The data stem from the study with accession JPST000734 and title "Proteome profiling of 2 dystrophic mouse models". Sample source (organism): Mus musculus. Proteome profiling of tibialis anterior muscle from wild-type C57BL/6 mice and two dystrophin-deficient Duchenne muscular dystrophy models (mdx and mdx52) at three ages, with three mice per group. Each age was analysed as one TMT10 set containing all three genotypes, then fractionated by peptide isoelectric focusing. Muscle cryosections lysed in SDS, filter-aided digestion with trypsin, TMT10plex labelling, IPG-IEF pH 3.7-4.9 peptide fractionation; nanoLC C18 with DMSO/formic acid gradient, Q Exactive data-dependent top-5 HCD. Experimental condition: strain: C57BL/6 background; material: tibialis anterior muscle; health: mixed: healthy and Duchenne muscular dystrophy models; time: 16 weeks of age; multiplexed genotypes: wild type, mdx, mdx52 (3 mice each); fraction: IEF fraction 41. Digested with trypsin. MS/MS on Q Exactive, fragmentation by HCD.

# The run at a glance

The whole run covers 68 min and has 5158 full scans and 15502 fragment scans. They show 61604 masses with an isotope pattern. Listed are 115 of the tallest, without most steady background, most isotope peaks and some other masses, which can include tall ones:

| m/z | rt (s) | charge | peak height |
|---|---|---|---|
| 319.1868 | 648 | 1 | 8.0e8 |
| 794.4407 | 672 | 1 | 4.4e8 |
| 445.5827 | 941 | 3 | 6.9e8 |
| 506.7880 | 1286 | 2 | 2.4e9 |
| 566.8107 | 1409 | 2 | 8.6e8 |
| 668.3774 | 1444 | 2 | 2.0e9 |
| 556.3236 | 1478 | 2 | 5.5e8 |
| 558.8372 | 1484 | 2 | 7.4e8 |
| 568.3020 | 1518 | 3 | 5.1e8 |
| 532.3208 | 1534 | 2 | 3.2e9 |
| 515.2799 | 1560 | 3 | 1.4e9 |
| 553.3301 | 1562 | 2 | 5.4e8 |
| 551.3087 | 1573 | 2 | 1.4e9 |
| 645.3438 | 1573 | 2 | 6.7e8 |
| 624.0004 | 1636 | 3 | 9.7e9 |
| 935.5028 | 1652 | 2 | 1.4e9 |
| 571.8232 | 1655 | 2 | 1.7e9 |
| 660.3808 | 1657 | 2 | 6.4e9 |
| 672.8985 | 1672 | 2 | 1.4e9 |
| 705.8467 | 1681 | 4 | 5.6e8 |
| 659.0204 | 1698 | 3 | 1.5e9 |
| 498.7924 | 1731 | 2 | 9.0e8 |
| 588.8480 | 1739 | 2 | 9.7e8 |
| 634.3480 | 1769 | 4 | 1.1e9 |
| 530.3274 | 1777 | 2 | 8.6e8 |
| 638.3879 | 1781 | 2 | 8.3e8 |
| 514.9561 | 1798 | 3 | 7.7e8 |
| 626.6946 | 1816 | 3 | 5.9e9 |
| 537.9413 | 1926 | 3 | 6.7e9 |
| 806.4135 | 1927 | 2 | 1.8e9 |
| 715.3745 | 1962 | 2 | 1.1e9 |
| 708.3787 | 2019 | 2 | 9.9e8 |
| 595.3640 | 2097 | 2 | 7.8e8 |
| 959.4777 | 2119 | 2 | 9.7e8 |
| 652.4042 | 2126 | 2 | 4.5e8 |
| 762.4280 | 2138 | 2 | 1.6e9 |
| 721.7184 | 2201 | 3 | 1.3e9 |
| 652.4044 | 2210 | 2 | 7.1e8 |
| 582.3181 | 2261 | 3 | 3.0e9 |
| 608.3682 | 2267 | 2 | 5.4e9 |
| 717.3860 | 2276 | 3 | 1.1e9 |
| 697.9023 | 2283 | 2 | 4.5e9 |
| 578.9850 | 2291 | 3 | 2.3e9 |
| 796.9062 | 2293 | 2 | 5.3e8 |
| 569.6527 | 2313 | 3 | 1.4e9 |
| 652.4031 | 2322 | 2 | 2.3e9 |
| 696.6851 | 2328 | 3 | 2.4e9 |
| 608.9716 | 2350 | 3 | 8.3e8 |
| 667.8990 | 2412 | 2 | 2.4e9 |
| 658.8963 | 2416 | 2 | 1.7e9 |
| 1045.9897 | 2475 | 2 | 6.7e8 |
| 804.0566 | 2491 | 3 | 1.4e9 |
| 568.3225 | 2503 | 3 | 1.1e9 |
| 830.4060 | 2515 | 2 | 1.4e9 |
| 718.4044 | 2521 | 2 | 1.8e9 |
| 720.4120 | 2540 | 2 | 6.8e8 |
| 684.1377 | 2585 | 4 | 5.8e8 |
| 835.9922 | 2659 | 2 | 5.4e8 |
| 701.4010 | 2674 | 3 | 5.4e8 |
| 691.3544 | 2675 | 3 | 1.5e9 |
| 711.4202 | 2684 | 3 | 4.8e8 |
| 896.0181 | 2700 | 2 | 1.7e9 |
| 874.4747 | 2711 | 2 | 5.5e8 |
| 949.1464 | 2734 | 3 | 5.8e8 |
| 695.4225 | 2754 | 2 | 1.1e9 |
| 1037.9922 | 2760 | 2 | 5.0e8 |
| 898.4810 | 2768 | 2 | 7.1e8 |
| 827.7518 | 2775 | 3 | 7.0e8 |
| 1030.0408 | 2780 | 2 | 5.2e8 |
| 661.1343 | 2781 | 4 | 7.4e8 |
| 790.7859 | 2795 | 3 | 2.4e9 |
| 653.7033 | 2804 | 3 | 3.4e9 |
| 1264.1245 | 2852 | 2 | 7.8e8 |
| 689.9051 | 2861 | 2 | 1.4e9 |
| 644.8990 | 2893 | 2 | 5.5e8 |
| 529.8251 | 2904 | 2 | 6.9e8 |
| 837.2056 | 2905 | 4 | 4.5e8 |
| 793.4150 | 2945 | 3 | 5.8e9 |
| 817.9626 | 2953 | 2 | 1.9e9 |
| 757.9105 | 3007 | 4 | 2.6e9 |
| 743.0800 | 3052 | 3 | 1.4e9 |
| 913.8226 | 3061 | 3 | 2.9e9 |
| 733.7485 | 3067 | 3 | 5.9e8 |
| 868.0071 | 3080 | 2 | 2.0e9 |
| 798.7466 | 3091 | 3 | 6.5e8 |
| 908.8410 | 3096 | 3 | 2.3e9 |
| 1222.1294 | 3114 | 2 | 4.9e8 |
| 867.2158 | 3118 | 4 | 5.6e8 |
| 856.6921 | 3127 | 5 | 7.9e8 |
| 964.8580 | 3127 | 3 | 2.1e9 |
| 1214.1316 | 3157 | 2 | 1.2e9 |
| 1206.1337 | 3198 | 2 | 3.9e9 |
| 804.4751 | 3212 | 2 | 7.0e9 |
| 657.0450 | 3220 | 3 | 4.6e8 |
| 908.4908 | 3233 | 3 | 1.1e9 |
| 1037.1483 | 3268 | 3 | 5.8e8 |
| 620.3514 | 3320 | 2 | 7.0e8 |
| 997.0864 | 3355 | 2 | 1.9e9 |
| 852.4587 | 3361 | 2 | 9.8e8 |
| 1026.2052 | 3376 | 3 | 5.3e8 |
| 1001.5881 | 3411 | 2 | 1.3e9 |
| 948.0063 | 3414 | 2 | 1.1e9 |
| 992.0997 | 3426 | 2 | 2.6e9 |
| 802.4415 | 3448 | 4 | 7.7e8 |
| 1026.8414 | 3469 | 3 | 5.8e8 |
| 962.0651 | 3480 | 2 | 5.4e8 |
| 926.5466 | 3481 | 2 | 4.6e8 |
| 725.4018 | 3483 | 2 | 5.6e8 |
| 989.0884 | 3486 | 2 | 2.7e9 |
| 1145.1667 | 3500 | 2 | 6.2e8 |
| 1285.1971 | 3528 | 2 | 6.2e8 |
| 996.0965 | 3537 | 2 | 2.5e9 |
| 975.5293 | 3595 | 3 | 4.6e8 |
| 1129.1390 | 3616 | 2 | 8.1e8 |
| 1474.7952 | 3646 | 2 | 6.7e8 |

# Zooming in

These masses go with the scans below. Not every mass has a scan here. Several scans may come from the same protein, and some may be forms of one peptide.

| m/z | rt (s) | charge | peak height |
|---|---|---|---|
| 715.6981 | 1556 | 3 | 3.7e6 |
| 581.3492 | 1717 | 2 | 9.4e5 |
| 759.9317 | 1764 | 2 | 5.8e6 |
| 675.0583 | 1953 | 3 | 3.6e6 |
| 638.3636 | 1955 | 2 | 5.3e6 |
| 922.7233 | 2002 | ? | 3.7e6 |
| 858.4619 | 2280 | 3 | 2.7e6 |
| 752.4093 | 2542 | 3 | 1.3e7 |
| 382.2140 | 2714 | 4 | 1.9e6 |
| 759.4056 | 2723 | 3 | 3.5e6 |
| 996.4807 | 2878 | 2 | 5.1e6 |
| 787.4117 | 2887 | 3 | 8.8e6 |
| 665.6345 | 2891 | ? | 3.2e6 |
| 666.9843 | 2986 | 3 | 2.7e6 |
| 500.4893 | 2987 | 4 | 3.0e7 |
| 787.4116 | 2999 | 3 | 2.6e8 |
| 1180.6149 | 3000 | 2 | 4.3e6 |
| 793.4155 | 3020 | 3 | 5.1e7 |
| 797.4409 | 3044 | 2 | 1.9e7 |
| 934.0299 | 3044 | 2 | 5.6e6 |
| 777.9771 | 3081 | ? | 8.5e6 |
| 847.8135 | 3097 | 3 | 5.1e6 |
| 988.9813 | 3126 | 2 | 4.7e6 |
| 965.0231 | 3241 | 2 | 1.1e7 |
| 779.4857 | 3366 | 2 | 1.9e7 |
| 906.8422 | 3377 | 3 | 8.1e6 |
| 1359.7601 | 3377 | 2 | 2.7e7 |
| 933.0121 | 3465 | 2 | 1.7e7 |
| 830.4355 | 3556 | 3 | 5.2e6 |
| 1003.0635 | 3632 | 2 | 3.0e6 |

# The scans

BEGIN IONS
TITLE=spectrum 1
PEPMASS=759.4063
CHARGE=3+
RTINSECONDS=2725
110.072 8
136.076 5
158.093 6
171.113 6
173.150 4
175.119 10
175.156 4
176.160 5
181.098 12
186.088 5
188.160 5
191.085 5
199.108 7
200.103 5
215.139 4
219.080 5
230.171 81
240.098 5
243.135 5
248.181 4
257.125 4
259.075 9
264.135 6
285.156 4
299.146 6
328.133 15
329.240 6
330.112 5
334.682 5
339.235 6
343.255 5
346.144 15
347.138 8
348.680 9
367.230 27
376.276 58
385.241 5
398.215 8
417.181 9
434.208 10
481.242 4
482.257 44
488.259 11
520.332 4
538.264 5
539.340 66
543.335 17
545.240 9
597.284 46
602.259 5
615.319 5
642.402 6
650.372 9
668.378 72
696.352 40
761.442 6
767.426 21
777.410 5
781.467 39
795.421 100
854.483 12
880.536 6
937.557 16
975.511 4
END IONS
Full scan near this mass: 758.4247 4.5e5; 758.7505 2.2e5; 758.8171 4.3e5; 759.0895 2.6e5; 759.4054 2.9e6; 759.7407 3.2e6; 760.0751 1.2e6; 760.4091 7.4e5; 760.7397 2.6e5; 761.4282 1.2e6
Fragment annotation:
  795.421 b5
  230.171 tag ion
  668.378 y3
  539.340 y2
  376.276 y1
  597.284 b3
  482.257 b2
  696.352 b4
  781.467 y4
  367.230 b1
  767.426 a5
  937.557 y6
  346.144 PTM[+15.9949] internal
  328.133 PTM[+15.9949]-H2O internal
  181.098 PT-H2O internal
  488.259 b7-H2O++
  417.181 PTM[+15.9949]A internal
  545.240 PTM[+15.9949]AQ internal
  348.680 b4++
  650.372 y3-H2O
  398.215 b5++
  110.072 imm H
  347.138 M[+15.9949]AQ internal
  199.108 PT internal
  171.113 PT-CO internal
  299.146 b3++
  339.235 a1
  158.093 QG-CO internal
  880.536 y5
  200.103 AQ internal
  777.410 b5-H2O
  219.080 M[+15.9949]A internal
  243.135 LE internal
  602.259 PTM[+15.9949]AQG internal
  186.088 QG internal
  191.085 M[+15.9949]A-CO internal
  136.076 imm Y
  975.511 b7-H2O
  257.125 AQG internal
  285.156 QGV internal
  215.139 LE-CO internal
Possible sequences:
- [+229.1629]-HN[+0.9840]DVVPTM[+15.9949]AQGVLEYK[+229.1629], 0.95
Source protein: [Pyruvate dehydrogenase (acetyl-transferring)] kinase isozyme 2, mitochondrial (Pdk2, Q9JK42) (or a close relative)

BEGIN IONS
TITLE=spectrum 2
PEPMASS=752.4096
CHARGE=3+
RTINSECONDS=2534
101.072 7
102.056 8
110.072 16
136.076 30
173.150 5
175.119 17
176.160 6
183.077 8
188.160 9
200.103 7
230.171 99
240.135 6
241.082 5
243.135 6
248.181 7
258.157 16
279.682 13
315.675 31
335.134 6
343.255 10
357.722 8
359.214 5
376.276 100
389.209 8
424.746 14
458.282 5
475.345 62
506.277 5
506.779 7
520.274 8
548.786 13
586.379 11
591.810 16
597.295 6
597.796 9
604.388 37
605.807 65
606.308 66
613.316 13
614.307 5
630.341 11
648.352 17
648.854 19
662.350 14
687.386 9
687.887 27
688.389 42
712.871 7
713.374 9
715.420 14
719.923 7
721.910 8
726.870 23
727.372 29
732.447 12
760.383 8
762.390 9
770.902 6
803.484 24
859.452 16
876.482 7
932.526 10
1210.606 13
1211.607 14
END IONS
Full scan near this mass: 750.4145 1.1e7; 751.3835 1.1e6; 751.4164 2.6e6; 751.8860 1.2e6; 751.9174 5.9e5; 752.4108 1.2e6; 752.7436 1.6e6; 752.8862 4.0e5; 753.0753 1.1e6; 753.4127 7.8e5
Fragment annotation:
  376.276 y1
  230.171 tag ion
  606.308 b8++ isotope
  605.807 b8++
  475.345 y2
  604.388 y3
  315.675 b3++
  136.076 imm Y
  727.372 b10++ isotope
  803.484 y5
  726.870 b10++
  859.452 b5-NH3
  662.350 b9++
  715.420 y4-NH3
  1211.607 b8 isotope
  548.786 b7++
  1210.606 b8
  613.316 b3-NH3
  732.447 y4
  630.341 b3
  586.379 y3-H2O
  932.526 y6
  762.390 b11++
  597.796 b8-NH3++ isotope
  760.383 b4-NH3
  389.209 b4++
  520.274 b6++
  102.056 imm E
  357.722 y4-H2O++
  876.482 b5
  101.072 imm Q
  200.103 AQ internal
  597.295 b8-NH3++
  335.134 YGN internal
  243.135 LE internal
  359.214 b1
Possible sequences:
- [+229.1629]-ERDFVYGNLEAQEVK[+229.1629], 0.99
Source protein: F-box only protein 40 (Fbxo40, P62932)

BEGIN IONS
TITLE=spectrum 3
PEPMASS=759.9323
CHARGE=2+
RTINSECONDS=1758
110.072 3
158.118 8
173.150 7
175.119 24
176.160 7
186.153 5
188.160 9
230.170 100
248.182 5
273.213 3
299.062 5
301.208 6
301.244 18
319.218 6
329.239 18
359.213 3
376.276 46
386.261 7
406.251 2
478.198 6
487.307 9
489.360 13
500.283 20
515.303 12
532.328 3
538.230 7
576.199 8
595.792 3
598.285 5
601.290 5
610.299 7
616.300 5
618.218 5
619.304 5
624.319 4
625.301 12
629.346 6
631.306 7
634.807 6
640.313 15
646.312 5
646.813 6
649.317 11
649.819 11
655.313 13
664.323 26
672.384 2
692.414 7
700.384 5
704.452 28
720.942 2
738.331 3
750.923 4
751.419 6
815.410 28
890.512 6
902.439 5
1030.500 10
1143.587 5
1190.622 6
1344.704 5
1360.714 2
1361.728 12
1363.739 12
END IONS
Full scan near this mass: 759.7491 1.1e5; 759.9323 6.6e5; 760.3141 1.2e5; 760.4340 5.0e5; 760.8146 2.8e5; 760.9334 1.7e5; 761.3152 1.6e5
Fragment annotation:
  230.170 tag ion
  376.276 y1
  815.410 b6
  704.452 y4
  301.244 a1
  329.239 b1
  489.360 y2
  515.303 b3
  1030.500 b8
  487.307 a3
  386.261 b2
  629.346 b4
  751.419 precursor-NH3++
  890.512 y6
  1190.622 y9
  1143.587 b9
  700.384 b5
  902.439 b7
  750.923 precursor-H2O++
  672.384 a5
Possible sequences:
- [+229.1629]-VGENADSQIK[+229.1629], 0.99
Source protein: Histone H1.0 (H1-0, P10922)

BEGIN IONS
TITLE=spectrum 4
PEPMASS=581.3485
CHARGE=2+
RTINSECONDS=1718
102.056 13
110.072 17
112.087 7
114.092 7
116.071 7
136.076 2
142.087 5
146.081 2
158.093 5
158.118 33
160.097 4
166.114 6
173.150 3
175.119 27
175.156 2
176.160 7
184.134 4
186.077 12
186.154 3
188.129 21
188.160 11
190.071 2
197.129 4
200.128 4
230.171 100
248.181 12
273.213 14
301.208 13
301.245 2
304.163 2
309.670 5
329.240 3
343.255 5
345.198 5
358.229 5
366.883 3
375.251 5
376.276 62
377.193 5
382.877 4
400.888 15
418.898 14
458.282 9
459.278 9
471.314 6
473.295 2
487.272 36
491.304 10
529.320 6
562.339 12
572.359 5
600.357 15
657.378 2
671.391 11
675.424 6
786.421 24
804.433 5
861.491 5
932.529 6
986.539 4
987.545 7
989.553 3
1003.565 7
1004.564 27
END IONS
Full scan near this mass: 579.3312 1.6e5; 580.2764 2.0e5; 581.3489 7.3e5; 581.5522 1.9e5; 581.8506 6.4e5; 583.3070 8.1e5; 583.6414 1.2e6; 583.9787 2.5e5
Fragment annotation:
  230.171 tag ion
  376.276 y1
  487.272 b3
  786.421 b6
  600.357 b4
  273.213 a1
  301.208 b1
  102.056 imm E
  562.339 y3
  671.391 b5
  491.304 y2
  459.278 a3
  675.424 y4
  358.229 b2
  861.491 y6
  572.359 a4
  473.295 y2-H2O
Possible sequences:
- [+229.1629]-AGELADK[+229.1629], 0.98
Source protein: Probable ATP-dependent RNA helicase DDX23 (Ddx23, D3Z0M9)

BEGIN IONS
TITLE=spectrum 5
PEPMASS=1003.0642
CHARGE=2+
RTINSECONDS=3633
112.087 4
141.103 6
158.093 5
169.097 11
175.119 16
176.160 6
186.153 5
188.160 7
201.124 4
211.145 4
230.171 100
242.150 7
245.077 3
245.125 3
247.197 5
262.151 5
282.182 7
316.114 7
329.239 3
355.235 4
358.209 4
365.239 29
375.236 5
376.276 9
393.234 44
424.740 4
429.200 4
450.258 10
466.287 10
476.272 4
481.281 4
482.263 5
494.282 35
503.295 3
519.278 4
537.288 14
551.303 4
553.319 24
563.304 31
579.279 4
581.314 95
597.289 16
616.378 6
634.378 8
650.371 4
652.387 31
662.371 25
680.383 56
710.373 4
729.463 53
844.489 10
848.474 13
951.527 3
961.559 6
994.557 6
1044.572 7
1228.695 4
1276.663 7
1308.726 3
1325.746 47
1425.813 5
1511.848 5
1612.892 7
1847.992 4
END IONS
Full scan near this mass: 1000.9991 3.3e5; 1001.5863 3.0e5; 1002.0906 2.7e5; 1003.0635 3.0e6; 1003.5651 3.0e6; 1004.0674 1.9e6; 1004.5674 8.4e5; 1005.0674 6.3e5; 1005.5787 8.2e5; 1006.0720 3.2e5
Fragment annotation:
  230.171 tag ion
  581.314 b3
  680.383 b4
  729.463 y6
  1325.746 y12
  393.234 b1
  494.282 b2
  563.304 b3-H2O
  652.387 a4
  365.239 a1
  662.371 b4-H2O
  553.319 a3
  597.289 PALAED internal
  175.119 y1
  848.474 b6
  169.097 PA internal
  466.287 a2
  844.489 y7
  282.182 PAL internal
  242.150 LQ internal
  1044.572 y9
  1276.663 b10
  1612.892 y15
  316.114 AED internal
  961.559 b7
  994.557 precursor-NH3++
  141.103 PA-CO internal
  616.378 y5
  1511.848 y14
  158.093 y1-NH3
  262.151 y2
  482.263 PALAE internal
  375.236 y3
  355.235 ILQ internal
  476.272 b2-H2O
  201.124 LS internal
  429.200 LAED internal
  112.087 imm R-NH3
  358.209 y3-NH3
  1228.695 y11
  245.077 ED internal
  245.125 y2-NH3
  503.295 y4
  1308.726 y12-NH3
Possible sequences:
- [+229.1629]-YTSVPALAEDILQLSR, 0.99
Source protein: Mitoguardin 2 (Miga2, Q8BK03)

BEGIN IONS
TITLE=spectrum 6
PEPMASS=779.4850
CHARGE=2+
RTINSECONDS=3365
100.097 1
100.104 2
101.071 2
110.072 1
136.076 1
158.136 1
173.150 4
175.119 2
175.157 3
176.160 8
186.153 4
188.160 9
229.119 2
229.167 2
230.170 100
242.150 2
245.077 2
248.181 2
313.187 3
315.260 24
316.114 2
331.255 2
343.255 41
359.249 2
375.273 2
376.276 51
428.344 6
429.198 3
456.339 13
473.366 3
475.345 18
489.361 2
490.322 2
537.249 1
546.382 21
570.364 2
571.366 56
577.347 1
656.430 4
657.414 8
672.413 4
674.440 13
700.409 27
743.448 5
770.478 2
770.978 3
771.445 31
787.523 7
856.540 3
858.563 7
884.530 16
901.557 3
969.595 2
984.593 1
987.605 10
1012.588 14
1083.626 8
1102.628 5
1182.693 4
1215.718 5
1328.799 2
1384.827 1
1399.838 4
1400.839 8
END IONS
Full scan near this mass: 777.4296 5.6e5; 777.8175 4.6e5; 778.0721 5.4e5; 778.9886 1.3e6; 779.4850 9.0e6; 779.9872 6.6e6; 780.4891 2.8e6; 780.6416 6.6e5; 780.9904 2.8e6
Fragment annotation:
  230.170 tag ion
  571.366 b3
  376.276 y1
  343.255 b1
  771.445 b5
  700.409 b4
  315.260 a1
  546.382 y3
  475.345 y2
  884.530 b6
  1012.588 b7
  456.339 b2
  674.440 y4
  987.605 y7
  657.414 y4-NH3
  1083.626 b8
  787.523 y5
  858.563 y6
  428.344 a2
  1215.718 y9
  743.448 a5
  1102.628 y8
  1182.693 b9
  672.413 a4
  656.430 y4-H2O
  429.198 LDEA internal
  856.540 a6
  313.187 AIQ internal
  770.978 precursor-NH3++
  316.114 DEA internal
  242.150 IQ internal
  359.249 y1-NH3
  969.595 y7-H2O
  770.478 precursor-H2O++
  245.077 DE internal
  229.119 LD internal
  101.071 imm Q
  984.593 a7
Possible sequences:
- [+229.1629]-LLDEAIQAVK[+229.1629], 0.99
Source protein: Vacuolar protein sorting-associated protein 35 (Vps35, Q9EQH3)

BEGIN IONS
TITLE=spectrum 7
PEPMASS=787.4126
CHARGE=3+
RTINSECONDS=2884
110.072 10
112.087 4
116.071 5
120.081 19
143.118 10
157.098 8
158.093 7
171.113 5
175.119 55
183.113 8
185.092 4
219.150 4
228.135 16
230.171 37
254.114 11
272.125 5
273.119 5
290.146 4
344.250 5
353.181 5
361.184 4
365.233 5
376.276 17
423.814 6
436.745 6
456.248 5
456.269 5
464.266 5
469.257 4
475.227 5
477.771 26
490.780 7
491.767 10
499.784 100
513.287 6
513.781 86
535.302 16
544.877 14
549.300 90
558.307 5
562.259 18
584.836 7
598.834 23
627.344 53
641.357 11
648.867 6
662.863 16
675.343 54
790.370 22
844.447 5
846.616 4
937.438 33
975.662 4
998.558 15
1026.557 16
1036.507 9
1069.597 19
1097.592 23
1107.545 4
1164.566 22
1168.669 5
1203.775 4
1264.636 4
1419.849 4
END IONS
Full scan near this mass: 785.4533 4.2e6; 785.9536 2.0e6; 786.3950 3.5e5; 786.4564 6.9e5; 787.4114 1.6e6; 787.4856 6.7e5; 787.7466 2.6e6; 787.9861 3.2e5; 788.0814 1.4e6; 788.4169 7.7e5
Fragment annotation:
  549.300 b10++
  513.781 b9++
  175.119 y1
  675.343 y6
  627.344 b12++
  230.171 tag ion
  937.438 y8
  1097.592 b10
  598.834 b11++
  1164.566 y11
  790.370 y7
  120.081 imm F
  1069.597 a10
  562.259 y5
  662.863 b13++
  1026.557 b9
  228.135 AVG internal
  998.558 a9
  641.357 b5-NH3
  143.118 AV-CO internal
  1036.507 y9
  157.098 GV internal
  158.093 y1-NH3
  436.745 b7++
  171.113 AV internal
  272.125 GVD internal
  475.227 y4
  273.119 y2-NH3
  361.184 y3
  112.087 imm R-NH3
  469.257 b8-H2O++
  290.146 y2
  1107.545 y10
Possible sequences:
- [+229.1629]-RGTGGVDT[-18.0106]AAVGAVFDISNADR, 0.70
- [+229.1629]-RGTGGVD[-18.0106]TAAVGAVFDISNADR, 0.20
Source protein: Creatine kinase M-type (Ckm, P07310)

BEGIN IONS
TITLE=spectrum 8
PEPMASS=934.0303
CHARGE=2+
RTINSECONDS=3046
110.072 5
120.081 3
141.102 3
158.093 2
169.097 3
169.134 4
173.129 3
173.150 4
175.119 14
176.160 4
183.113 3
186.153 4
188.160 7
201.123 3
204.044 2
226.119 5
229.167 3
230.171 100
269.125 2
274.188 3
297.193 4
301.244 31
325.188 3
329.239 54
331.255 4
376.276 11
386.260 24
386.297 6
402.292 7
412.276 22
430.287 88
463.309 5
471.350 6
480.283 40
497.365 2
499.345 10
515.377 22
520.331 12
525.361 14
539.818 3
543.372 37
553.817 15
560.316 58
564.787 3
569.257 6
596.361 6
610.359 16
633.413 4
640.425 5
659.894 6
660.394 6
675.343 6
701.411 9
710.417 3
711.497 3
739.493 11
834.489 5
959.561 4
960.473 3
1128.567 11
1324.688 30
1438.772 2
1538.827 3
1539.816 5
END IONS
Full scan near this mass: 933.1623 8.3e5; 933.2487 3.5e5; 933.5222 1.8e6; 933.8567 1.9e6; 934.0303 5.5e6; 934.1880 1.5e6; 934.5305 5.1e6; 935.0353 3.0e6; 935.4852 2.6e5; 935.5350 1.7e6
Fragment annotation:
  230.171 tag ion
  430.287 b2
  560.316 y5
  329.239 b1
  543.372 b3
  301.244 a1
  1324.688 y13
  515.377 a3
  412.276 b2-H2O
  175.119 y1
  525.361 b3-H2O
  739.493 b5
  1128.567 y11
  402.292 a2
  675.343 y6
  569.257 PAGVED internal
  226.119 PAG internal
  640.425 b4
  1538.827 y15
  711.497 a5
  960.473 y9
  169.097 PA internal
  325.188 VPAG internal
  274.188 y2
  173.129 TV-CO internal
  201.123 TV internal
  183.113 TV-H2O internal
  564.787 y11++
  141.102 PA-CO internal
  158.093 y1-NH3
Possible sequences:
- [+229.1629]-VTIPVPAGVEDGQTVR, 0.99
Source protein: DnaJ homolog subfamily A member 3, mitochondrial (Dnaja3, Q99M87)

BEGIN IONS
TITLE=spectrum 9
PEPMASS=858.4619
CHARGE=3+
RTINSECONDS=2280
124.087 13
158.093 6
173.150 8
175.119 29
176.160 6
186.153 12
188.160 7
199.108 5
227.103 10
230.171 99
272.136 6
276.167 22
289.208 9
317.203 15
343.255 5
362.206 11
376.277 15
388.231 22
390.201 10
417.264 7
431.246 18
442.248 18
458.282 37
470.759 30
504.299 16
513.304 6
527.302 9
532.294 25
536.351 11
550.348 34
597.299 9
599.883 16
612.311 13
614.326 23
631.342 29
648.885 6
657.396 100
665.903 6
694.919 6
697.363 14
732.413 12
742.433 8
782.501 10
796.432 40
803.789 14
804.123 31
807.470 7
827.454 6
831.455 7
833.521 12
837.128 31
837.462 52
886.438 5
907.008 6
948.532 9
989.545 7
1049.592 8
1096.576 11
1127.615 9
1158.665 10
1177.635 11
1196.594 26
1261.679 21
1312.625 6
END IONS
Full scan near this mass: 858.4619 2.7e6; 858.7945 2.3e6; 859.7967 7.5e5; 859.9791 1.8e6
Fragment annotation:
  657.396 b8++
  230.171 tag ion
  837.462 precursor-CH4SO+++ isotope
  796.432 y7-CH4SO
  550.348 b6++
  837.128 precursor-CH4SO+++
  175.119 y1
  1196.594 y10-CH4SO
  532.294 b3
  614.326 y5
  388.231 y3
  431.246 b2
  504.299 a3
  599.883 b7++
  317.203 b1
  697.363 y6-CH4SO
  782.501 PIK[+229.1629]VD internal
  289.208 a1
  597.299 y5-NH3
  742.433 b5
  272.136 y2-NH3
  158.093 y1-NH3
  907.008 b12++
  648.885 b8-NH3++
Possible sequences:
- [+229.1629]-SNTPIK[+229.1629]VDGK[+100.0160]DVM[+15.9949]PEVNR, 0.75
Source protein: Glucose-6-phosphate isomerase (Gpi, P06745), if the peptide is right

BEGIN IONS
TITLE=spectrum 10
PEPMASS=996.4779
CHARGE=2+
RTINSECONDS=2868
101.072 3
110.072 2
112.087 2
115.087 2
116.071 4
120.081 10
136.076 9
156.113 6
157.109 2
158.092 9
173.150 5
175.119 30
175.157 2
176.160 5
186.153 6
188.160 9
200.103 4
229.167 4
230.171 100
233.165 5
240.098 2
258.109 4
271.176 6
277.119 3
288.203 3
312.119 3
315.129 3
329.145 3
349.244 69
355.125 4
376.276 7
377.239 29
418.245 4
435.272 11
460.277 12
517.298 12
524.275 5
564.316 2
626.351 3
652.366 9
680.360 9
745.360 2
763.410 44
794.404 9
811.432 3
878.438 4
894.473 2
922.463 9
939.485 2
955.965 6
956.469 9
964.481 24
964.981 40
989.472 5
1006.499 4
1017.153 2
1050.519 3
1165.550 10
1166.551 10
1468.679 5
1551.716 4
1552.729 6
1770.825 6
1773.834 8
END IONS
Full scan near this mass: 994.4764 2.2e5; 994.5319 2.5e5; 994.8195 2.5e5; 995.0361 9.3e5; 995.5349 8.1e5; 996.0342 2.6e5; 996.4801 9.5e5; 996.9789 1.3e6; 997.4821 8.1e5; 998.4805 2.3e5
Fragment annotation:
  230.171 tag ion
  349.244 a1
  763.410 y6
  964.981 precursor-CH4SO++ isotope
  175.119 y1
  377.239 b1
  964.481 precursor-CH4SO++
  517.298 b3-CH4SO
  460.277 b2-CH4SO
  435.272 y3
  1166.551 b8-CH4SO isotope
  1165.550 b8-CH4SO
  120.081 imm F
  136.076 imm Y
  158.092 y1-NH3
  794.404 b5-CH4SO
  680.360 b4-CH4SO
  922.463 b6-CH4SO
  271.176 y2-NH3
  1552.729 y13-CH4SO isotope
  1468.679 y12
  989.472 y8-NH3
  524.275 b2
  418.245 y3-NH3
  878.438 y7
  1551.716 y13-CH4SO
  1006.499 y8
  329.145 AQE internal
  288.203 y2
  101.072 imm Q
  315.129 QDA internal
  1050.519 b7-CH4SO
  112.087 imm R-NH3
  564.316 y4
  157.109 y1-H2O
Possible sequences:
- [+229.1629]-FM[+15.9949]GYNQQDAQEFLR, 0.99
Source protein: Ubiquitin carboxyl-terminal hydrolase 2 (Usp2, O88623)

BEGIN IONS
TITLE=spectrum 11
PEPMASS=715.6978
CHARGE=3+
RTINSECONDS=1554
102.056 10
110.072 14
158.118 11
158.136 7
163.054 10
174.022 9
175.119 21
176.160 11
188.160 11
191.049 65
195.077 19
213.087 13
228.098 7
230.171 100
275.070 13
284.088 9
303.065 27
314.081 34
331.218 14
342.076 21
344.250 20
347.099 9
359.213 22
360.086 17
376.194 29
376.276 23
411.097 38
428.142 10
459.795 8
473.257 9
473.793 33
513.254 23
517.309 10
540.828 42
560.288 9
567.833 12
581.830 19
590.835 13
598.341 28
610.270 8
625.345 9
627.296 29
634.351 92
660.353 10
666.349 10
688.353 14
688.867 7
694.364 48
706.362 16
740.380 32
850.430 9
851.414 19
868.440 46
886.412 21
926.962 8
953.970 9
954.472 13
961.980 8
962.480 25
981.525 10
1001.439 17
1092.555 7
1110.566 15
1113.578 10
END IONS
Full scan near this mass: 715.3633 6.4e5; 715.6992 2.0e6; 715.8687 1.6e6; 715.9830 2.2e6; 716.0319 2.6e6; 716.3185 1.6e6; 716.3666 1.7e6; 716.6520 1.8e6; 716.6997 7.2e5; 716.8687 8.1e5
Fragment annotation:
  230.171 tag ion
  694.364 precursor-CH4SO+++
  540.828 y4++
  598.341 y5++
  376.276 y1
  359.213 b1
  886.412 b6-CH4SO
  1001.439 b7-CH4SO
  706.362 y3-NH3
  688.353 b4
  331.218 a1
  102.056 imm E
  660.353 a4
  473.257 b2
  560.288 b3
Possible sequences:
- [+229.1629]-ENSQM[+15.9949]DDK[+229.1629]W[+31.9898]EK[+229.1629], 0.40
Source protein: Vacuolar protein sorting-associated protein 35 (Vps35, Q9EQH3), if the peptide is right

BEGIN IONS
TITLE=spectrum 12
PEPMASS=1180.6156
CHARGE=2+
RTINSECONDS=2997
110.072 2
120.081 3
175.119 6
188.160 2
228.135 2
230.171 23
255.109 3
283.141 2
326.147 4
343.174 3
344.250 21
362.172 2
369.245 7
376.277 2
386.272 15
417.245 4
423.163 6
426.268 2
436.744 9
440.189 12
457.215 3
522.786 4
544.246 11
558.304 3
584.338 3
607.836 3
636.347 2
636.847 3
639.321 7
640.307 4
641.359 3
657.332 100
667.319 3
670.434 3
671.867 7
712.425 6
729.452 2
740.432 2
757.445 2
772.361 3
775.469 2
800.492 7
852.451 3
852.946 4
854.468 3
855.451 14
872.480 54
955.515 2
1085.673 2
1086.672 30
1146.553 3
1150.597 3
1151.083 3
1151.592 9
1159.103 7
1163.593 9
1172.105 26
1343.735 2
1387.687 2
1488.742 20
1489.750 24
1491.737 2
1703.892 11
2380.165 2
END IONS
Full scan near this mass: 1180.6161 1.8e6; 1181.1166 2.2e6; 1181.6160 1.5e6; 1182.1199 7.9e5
Fragment annotation:
  657.332 y6
  872.480 b7
  1172.105 precursor-NH3++
  1489.750 y15 isotope
  230.171 tag ion
  1488.742 y15
  386.272 b1
  855.451 b7-NH3
  440.189 y4-NH3
  544.246 y5
  1703.892 b16
  671.867 b13++
  639.321 y6-H2O
  175.119 y1
  640.307 y6-NH3
  852.946 b16++ isotope
  326.147 y3-NH3
  641.359 b5-NH3
  636.847 b12++ isotope
  607.836 b11++
  1146.553 y11
  255.109 y2-NH3
  343.174 y3
  120.081 imm F
  852.451 b16++
  772.361 y7
  457.215 y4
  854.468 b7-H2O
  584.338 b4-NH3
  757.445 b6
  636.347 b12++
  228.135 AVG internal
  1387.687 y14
  740.432 b6-NH3
  955.515 b8-H2O
  426.268 b2-NH3
  729.452 a6
  362.172 VFD internal
Possible sequences:
- [+229.1629]-RGTGGVDTAAVGAVFDISNAD[-18.0106]R, 0.90
Source protein: Creatine kinase M-type (Ckm, P07310)

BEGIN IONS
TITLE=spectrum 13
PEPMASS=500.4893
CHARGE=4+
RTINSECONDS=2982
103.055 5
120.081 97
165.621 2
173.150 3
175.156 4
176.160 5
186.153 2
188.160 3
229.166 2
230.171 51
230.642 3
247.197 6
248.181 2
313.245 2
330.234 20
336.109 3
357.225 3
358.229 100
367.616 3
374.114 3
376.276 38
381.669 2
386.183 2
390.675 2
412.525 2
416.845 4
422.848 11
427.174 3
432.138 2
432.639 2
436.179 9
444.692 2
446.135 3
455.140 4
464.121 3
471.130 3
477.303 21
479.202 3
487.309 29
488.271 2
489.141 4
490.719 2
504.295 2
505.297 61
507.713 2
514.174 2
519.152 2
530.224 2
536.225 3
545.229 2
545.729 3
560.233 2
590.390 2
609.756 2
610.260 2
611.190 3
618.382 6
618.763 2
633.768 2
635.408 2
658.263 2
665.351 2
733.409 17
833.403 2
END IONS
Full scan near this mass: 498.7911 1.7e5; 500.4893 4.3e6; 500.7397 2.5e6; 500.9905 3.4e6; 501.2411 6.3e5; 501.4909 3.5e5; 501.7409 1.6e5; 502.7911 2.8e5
Fragment annotation:
  358.229 b1
  120.081 imm F
  505.297 b2
  230.171 tag ion
  376.276 y1
  477.303 a2
  330.234 a1
  733.409 b4
  436.179 y5-NH3++
  618.382 b3
  479.202 y6-H2O++
  633.768 y9++
  560.233 y8++
  488.271 b2-NH3
  444.692 y5++
  590.390 a3
Possible sequences:
- [+229.1629]-QFLDFGSSNAC[+57.0215]EK[+229.1629] with a calcium ion in place of two protons (+37.947 Da) (unlocalised), 0.90
Source protein: [Pyruvate dehydrogenase (acetyl-transferring)] kinase isozyme 2, mitochondrial (Pdk2, Q9JK42)

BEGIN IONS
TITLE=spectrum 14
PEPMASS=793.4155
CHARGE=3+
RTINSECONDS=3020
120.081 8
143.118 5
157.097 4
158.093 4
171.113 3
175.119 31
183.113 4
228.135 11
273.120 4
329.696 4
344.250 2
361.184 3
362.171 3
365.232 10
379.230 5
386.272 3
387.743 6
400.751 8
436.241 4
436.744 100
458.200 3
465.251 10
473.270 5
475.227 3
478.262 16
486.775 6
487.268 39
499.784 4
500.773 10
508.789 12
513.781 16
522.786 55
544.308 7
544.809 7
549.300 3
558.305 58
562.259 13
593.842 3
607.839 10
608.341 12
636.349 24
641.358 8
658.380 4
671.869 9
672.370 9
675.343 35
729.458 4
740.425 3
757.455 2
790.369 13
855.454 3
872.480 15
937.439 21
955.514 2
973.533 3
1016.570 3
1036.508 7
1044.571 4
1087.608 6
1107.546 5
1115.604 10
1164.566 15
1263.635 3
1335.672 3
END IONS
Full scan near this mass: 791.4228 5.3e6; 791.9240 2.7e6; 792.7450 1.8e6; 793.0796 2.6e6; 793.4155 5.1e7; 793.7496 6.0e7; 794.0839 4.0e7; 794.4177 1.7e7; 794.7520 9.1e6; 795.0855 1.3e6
Against scan 12, the neutral mass is about 18.01 Da heavier. Recurring here: scan 12's b1, b6, b7, b11++, b12++, b13++ and y1. Shifted by that mass: scan 12's y3 to 361.184, y4 to 475.227, y5 to 562.259, y6 to 675.343, y7 to 790.369.
Fragment annotation:
  436.744 b7++
  558.305 b10++
  522.786 b9++
  487.268 b8++
  675.343 y6
  175.119 y1
  636.349 b12++
  937.439 y8
  478.262 b8-H2O++
  513.781 b9-H2O++
  872.480 b7
  1164.566 y11
  562.259 y5
  790.369 y7
  608.341 b11++ isotope
  228.135 AVG internal
  607.839 b11++
  1115.604 b10
  672.370 b13++ isotope
  671.869 b13++
  120.081 imm F
  641.358 b5-NH3
  1036.508 y9
  1087.608 a10
  143.118 AV-CO internal
  379.230 b6++
  1107.546 y10
  729.458 a6
  158.093 y1-NH3
  273.120 y2-NH3
  658.380 b5
  1044.571 b9
  157.097 GV internal
  329.696 b5++
  475.227 y4
  1263.635 y12
  549.300 b10-H2O++
  386.272 b1
  855.454 b7-NH3
  740.425 b6-NH3
  171.113 AV internal
  361.184 y3
  1016.570 a9
  458.200 y4-NH3
  362.171 VFD internal
  973.533 b8
  955.514 b8-H2O
  757.455 b6
Possible sequences:
- [+229.1629]-RGTGGVDTAAVGAVFDISNADR, 0.99
Source protein: Creatine kinase M-type (Ckm, P07310)

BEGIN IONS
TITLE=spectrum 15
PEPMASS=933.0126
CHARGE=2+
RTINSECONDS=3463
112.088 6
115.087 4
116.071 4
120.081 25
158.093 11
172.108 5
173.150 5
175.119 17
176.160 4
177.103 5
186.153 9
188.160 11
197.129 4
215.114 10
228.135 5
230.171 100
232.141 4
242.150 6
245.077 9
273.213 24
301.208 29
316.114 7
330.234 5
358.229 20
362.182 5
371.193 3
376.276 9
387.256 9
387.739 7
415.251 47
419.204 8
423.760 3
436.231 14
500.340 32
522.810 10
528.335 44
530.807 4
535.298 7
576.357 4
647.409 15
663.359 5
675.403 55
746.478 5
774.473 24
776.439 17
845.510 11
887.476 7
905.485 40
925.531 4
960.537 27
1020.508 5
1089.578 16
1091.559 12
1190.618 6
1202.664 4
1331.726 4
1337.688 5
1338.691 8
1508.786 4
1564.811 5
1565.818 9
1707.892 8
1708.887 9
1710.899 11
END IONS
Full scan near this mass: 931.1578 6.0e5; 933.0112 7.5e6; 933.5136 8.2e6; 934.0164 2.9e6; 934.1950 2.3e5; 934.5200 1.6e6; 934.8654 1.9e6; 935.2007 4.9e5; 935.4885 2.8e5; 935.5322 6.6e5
Fragment annotation:
  230.171 tag ion
  675.403 b5
  415.251 b3
  528.335 b4
  905.485 y8
  500.340 a4
  301.208 b1
  960.537 b8
  120.081 imm F
  273.213 a1
  774.473 b6
  358.229 b2
  175.119 y1
  776.439 y7
  1089.578 b9
  647.409 a5
  436.231 y4
  1091.559 y10
  845.510 b7
  158.093 y1-NH3
  215.114 y2-NH3
  245.077 DE internal
  387.256 a3
  419.204 y4-NH3
  1338.691 y12 isotope
  887.476 y8-H2O
  316.114 ADE internal
  535.298 y5
  1190.618 y11
  242.150 IQ internal
  112.088 imm R-NH3
  663.359 y6
  1337.688 y12
  228.135 QV internal
  1020.508 y9
  330.234 a2
  1564.811 y15
  362.182 y3-NH3
  746.478 a6
  1202.664 b10
  232.141 y2
  371.193 EIQ internal
Possible sequences:
- [+229.1629]-AGGLFVADEIQVGFGR, 0.99
Source protein: 5-phosphohydroxy-L-lysine phospho-lyase (Phykpl, Q8R1K4)

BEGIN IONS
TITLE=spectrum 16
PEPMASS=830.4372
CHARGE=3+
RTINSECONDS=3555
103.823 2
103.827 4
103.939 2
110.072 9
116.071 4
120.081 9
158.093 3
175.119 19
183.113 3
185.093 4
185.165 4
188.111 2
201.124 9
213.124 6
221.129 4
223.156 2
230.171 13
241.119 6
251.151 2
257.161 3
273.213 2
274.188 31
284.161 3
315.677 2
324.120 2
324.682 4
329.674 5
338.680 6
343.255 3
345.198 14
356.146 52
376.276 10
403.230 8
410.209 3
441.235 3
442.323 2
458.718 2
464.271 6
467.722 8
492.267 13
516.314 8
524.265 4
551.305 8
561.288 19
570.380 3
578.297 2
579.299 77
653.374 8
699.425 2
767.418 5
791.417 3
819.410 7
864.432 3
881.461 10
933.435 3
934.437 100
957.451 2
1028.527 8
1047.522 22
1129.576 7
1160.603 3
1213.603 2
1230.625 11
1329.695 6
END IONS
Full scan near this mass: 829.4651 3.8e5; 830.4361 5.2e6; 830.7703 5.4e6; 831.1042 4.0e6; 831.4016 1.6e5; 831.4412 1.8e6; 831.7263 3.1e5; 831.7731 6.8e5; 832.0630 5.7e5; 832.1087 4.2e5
Fragment annotation:
  934.437 b6
  579.299 b3
  356.146 PE[+14.0157]D internal
  274.188 y2
  1047.522 b7
  175.119 y1
  561.288 b3-H2O
  345.198 b1
  492.267 b2
  230.171 tag ion
  1230.625 y10
  881.461 y7
  110.072 imm H
  120.081 imm F
  201.124 VT internal
  403.230 y3
  551.305 a3
  516.314 y4
  1028.527 y8
  653.374 y5
  1129.576 y9
  819.410 b5
  1329.695 y11
  213.124 PE[+14.0157]-CO internal
  241.119 PE[+14.0157] internal
  464.271 a2
  767.418 y6
  185.093 SP internal
  1160.603 b8
  158.093 y1-NH3
  183.113 VT-H2O internal
  441.235 y7++
  791.417 a5
  257.161 y2-NH3
  864.432 y7-NH3
  251.151 HI internal
  223.156 HI-CO internal
  1213.603 y10-NH3
Possible sequences:
- [+229.1629]-DFSPE[+14.0157]DIIVTTFNNHIEVR, 0.90
Source protein: Heat shock protein beta-7 (Hspb7, P35385)

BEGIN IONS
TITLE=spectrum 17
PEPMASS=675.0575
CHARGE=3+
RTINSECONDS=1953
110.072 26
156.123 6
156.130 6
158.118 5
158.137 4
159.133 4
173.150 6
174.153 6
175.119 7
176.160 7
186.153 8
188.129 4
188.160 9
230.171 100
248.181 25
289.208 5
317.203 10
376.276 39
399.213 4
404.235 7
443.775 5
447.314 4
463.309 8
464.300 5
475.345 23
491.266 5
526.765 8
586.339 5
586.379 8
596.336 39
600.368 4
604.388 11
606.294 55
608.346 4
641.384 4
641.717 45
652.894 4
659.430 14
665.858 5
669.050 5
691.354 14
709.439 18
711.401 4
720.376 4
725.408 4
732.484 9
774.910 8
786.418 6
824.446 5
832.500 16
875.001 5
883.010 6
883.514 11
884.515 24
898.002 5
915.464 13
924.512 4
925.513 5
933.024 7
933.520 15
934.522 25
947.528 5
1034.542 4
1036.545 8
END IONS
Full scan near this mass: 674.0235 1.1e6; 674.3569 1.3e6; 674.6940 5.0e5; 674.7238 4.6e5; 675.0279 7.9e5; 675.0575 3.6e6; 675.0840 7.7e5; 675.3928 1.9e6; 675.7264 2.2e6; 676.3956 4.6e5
Fragment annotation:
  230.171 tag ion
  606.294 b4
  376.276 y1
  596.336 b7++
  475.345 y2
  709.439 y7++
  832.500 y4
  604.388 y3
  317.203 b1
  586.379 y3-H2O
  774.910 b9++
  404.235 b2
  947.528 y5
  491.266 b3
  824.446 b10++
  289.208 a1
  669.050 precursor-H2O+++
  652.894 y6++
Possible sequences:
- [+229.1629]-SSSDLK[+229.1629]DK[+100.0160]EVK[+229.1629], 0.90
Source protein: Triadin (Trdn, E9Q9K5)

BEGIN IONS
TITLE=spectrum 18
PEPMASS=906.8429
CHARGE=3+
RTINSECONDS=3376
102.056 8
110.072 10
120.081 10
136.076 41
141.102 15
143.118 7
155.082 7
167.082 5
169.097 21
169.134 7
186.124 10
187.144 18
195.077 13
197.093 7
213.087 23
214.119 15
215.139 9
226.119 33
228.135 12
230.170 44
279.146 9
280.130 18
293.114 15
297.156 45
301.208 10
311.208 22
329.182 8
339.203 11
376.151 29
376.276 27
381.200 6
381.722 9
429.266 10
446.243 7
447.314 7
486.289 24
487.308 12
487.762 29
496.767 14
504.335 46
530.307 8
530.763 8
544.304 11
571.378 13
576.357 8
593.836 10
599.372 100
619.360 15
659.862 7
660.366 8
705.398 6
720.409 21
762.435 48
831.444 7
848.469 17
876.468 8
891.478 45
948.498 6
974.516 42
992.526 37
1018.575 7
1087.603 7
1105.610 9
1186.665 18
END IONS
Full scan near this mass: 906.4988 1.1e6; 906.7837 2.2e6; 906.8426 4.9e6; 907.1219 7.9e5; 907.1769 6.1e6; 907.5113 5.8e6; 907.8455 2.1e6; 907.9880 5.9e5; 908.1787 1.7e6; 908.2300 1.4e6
Fragment annotation:
  599.372 b4
  762.435 b5
  504.335 y2
  891.478 b6
  230.170 tag ion
  974.516 b7-H2O
  136.076 imm Y
  992.526 b7
  226.119 PAG internal
  376.276 y1
  486.289 b3
  720.409 y4
  169.097 PA internal
  1186.665 y9
  187.144 TI-CO internal
  848.469 y5
  293.114 YE internal
  214.119 NV internal
  141.102 PA-CO internal
  619.360 y3
  571.378 a4
  228.135 IN internal
  487.308 y2-NH3
  339.203 IPAG internal
  186.124 NV-CO internal
  429.266 b2
  301.208 b1
  593.836 y9++
  215.139 TI internal
  1105.610 b8
  102.056 imm E
  329.182 TIN internal
  831.444 y5-NH3
  1018.575 y7
  1087.603 b8-H2O
Possible sequences:
- [+229.1629]-AQGLYETINVTIPAGIQTDQK[+229.1629], 0.99
Source protein: DnaJ homolog subfamily A member 3, mitochondrial (Dnaja3, Q99M87)

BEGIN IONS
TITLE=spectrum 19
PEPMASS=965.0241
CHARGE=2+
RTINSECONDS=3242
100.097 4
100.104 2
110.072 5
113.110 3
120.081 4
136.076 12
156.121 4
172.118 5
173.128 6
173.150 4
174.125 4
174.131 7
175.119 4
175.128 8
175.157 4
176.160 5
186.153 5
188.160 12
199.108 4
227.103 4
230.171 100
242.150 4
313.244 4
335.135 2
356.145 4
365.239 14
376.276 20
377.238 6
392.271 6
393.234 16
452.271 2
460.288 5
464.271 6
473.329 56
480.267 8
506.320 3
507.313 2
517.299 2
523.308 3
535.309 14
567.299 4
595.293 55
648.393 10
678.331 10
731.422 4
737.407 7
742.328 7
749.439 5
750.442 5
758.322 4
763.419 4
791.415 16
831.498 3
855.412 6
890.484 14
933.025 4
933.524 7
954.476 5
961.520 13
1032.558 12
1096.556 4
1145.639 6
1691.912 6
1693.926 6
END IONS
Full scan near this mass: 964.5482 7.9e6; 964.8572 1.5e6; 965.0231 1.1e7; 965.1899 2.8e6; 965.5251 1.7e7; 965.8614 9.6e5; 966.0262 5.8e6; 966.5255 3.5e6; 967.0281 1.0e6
Fragment annotation: none made
Possible sequences: unknown

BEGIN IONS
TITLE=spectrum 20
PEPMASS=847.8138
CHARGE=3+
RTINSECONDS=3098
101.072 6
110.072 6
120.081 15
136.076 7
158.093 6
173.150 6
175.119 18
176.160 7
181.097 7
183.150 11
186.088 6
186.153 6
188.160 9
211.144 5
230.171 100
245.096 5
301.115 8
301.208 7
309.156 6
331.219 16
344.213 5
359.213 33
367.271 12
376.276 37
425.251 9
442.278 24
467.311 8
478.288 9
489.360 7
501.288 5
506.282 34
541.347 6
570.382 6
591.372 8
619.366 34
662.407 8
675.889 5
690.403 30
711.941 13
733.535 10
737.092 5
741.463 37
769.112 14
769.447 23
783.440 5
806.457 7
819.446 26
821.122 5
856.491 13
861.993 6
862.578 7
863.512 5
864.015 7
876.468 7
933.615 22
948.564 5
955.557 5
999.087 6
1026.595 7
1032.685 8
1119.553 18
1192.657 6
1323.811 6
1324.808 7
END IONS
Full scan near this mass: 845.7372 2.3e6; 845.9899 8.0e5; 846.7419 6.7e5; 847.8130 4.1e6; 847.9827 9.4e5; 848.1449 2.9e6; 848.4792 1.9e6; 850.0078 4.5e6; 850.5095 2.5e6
Fragment annotation:
  230.171 tag ion
  376.276 y1
  619.366 b3
  506.282 b2
  359.213 b1
  690.403 b4
  819.446 b5
  769.447 y10++
  933.615 y4
  1119.553 b8
  331.219 a1
  120.081 imm F
  711.941 y9++
  367.271 y2++
  733.535 y2
  478.288 a2
  662.407 y8++
  301.115 GQD internal
  591.372 a3
  467.311 y4++
  1032.685 y5
  862.578 y3
  876.468 b6
  1324.808 y8 isotope
  186.088 GQ internal
  158.093 GQ-CO internal
  1323.811 y8
  101.072 imm Q
  861.993 y12++
Possible sequences:
- [+229.1629]-EFLAEGQDVGSFVAEK[+229.1629]K[+229.1629], 0.99
Source protein: Eukaryotic translation initiation factor 4 gamma 1 (Eif4g1, Q6NZJ6)

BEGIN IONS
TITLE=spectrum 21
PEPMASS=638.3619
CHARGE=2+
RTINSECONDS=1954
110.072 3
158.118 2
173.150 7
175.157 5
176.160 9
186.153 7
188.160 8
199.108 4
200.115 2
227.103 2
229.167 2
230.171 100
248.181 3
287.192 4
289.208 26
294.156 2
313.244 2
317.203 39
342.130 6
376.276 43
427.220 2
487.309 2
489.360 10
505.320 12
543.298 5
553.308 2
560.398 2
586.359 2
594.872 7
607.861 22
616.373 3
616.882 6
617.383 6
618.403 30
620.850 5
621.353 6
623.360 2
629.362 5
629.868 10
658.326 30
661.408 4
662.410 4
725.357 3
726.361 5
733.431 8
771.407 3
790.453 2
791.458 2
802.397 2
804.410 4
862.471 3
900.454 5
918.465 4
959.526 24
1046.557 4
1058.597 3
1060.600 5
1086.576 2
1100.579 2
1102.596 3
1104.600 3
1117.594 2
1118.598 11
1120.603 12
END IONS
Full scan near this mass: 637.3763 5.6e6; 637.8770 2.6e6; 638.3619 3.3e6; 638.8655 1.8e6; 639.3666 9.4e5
Fragment annotation:
  230.171 tag ion
  376.276 y1
  317.203 b1
  618.403 y3
  658.326 b4
  289.208 a1
  959.526 y6
  505.320 y2
  733.431 y4
  342.130 PED internal
  629.362 precursor-H2O++
  900.454 b6
  543.298 b3
  199.108 PE-CO internal
  771.407 b5
  862.471 y5
  227.103 PE internal
  487.309 y2-H2O
Possible sequences:
- [+229.1629]-SPEDLEK[+229.1629], 0.99
Source protein: Glucose-6-phosphate isomerase (Gpi, P06745) (or a close relative)

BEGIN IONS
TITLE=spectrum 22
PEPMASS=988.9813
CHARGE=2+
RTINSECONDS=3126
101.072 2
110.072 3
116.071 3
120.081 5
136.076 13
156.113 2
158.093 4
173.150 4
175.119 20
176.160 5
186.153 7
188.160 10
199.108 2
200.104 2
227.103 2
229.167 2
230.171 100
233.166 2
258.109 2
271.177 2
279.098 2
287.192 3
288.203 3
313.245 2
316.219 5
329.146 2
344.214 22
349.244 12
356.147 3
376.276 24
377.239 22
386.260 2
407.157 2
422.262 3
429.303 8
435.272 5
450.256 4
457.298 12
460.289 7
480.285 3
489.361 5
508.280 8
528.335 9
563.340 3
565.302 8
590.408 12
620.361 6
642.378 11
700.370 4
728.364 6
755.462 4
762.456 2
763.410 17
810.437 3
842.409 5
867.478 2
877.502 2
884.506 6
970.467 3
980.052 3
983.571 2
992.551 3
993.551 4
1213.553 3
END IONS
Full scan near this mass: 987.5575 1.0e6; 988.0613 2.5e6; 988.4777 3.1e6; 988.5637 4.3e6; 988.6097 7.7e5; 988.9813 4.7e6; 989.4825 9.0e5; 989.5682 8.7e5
Fragment annotation:
  230.171 tag ion
  377.239 b1
  175.119 y1
  763.410 y6
  136.076 imm Y
  349.244 a1
  565.302 b3
  508.280 b2
  728.364 b4
  435.272 y3
  120.081 imm F
  842.409 b5
  700.370 a4
  158.093 y1-NH3
  480.285 a2
  970.467 b6
  1213.553 b8
  288.203 y2
  271.177 y2-NH3
  329.146 AQE internal
  101.072 imm Q
Possible sequences:
- [+229.1629]-FMGYNQQDAQEFLR with an M+1 precursor, 0.99
Source protein: Ubiquitin carboxyl-terminal hydrolase 2 (Usp2, O88623)

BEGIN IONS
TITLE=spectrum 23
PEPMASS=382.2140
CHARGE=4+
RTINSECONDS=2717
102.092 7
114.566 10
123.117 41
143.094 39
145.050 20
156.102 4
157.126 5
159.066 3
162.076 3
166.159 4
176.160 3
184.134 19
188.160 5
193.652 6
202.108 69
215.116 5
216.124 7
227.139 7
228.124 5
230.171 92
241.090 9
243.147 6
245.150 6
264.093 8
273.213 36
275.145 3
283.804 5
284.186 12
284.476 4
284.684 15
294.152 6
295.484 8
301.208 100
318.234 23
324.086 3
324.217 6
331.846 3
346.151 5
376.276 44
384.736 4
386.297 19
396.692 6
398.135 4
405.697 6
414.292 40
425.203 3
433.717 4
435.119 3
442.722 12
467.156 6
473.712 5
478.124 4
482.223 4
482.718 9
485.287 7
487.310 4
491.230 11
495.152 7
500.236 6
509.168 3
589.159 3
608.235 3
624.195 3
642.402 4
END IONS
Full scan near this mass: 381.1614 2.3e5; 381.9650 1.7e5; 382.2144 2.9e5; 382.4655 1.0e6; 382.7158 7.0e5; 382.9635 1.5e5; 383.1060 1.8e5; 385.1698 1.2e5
Fragment annotation:
  301.208 b1
  230.171 tag ion
  376.276 y1
  414.292 b2
  273.213 a1
  386.297 a2
  442.722 y6++
  491.230 y7-H2O++
  405.697 y5-NH3++
  500.236 y7++
  433.717 y6-H2O++
  642.402 b4
Possible sequences:
- [+229.1629]-AILDGNGLEK[+229.1629], carrying a calcium ion in place of two protons (+37.947 Da) at an undetermined site, 0.90
Source protein: Prostaglandin reductase 2 (Ptgr2, Q8VDQ1)

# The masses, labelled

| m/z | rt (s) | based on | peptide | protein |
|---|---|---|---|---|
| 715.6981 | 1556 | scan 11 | [+229.1629]-ENSQM[+15.9949]DDK[+229.1629]W[+31.9898]EK[+229.1629] (only a guess) | Vps35, if the peptide is right |
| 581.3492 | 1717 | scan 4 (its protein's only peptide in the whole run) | [+229.1629]-AGELADK[+229.1629] | Ddx23 (rests on one peptide) |
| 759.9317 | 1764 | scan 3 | [+229.1629]-VGENADSQIK[+229.1629] | H1-0 |
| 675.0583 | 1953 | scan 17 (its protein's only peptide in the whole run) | [+229.1629]-SSSDLK[+229.1629]DK[+100.0160]EVK[+229.1629] | Trdn (rests on one peptide) |
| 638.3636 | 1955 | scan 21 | [+229.1629]-SPEDLEK[+229.1629] | Gpi (or a close relative) |
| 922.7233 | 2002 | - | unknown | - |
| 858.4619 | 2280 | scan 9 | [+229.1629]-SNTPIK[+229.1629]VDGK[+100.0160]DVM[+15.9949]PEVNR (uncertain) | Gpi, if the peptide is right |
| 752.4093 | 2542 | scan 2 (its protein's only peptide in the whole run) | [+229.1629]-ERDFVYGNLEAQEVK[+229.1629] | Fbxo40 (rests on one peptide) |
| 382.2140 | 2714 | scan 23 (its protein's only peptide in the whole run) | [+229.1629]-AILDGNGLEK[+229.1629] plus a calcium ion in place of two protons (+37.947 Da), site not determined | Ptgr2 (rests on one peptide) |
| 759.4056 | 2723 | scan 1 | [+229.1629]-HN[+0.9840]DVVPTM[+15.9949]AQGVLEYK[+229.1629] | Pdk2 (or a close relative) |
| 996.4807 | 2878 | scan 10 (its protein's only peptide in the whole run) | [+229.1629]-FM[+15.9949]GYNQQDAQEFLR | Usp2 (rests on one peptide) |
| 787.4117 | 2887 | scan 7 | [+229.1629]-RGTGGVDT[-18.0106]AAVGAVFDISNADR (site uncertain) | Ckm |
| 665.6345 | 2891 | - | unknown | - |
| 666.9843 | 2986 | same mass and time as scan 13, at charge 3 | [+229.1629]-QFLDFGSSNAC[+57.0215]EK[+229.1629] with a calcium ion in place of two protons (+37.947 Da) (unlocalised) | Pdk2 |
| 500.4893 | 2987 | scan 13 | [+229.1629]-QFLDFGSSNAC[+57.0215]EK[+229.1629] with a calcium ion in place of two protons (+37.947 Da) (unlocalised) | Pdk2 |
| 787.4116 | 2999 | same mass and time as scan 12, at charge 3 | [+229.1629]-RGTGGVDTAAVGAVFDISNAD[-18.0106]R | Ckm |
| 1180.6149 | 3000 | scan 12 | [+229.1629]-RGTGGVDTAAVGAVFDISNAD[-18.0106]R | Ckm |
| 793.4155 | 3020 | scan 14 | [+229.1629]-RGTGGVDTAAVGAVFDISNADR | Ckm |
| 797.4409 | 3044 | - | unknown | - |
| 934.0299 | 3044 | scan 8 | [+229.1629]-VTIPVPAGVEDGQTVR | Dnaja3 |
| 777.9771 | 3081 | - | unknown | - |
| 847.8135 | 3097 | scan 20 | [+229.1629]-EFLAEGQDVGSFVAEK[+229.1629]K[+229.1629] | Eif4g1 |
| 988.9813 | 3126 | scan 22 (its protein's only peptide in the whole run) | [+229.1629]-FMGYNQQDAQEFLR with an M+1 precursor | Usp2 (rests on one peptide) |
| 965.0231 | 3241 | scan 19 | unknown | - |
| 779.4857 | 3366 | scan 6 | [+229.1629]-LLDEAIQAVK[+229.1629] | Vps35 |
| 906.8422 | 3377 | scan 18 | [+229.1629]-AQGLYETINVTIPAGIQTDQK[+229.1629] | Dnaja3 |
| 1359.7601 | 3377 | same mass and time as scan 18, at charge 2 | [+229.1629]-AQGLYETINVTIPAGIQTDQK[+229.1629] | Dnaja3 |
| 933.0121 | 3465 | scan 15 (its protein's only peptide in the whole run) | [+229.1629]-AGGLFVADEIQVGFGR | Phykpl (rests on one peptide) |
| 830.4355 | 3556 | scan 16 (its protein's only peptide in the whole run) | [+229.1629]-DFSPE[+14.0157]DIIVTTFNNHIEVR | Hspb7 (rests on one peptide) |
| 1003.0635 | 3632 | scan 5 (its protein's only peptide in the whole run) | [+229.1629]-YTSVPALAEDILQLSR | Miga2 (rests on one peptide) |

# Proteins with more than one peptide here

- Scans 1 and 13: 2 peptides of [Pyruvate dehydrogenase (acetyl-transferring)] kinase isozyme 2, mitochondrial (Pdk2, Q9JK42). These scans cover residues 35-47 and 123-138 of its 407 residues. 1 of the peptides could also come from a close relative.
- Scans 8 and 18: 2 peptides of DnaJ homolog subfamily A member 3, mitochondrial (Dnaja3, Q99M87). These scans cover residues 304-319 and 365-385 of its 480 residues.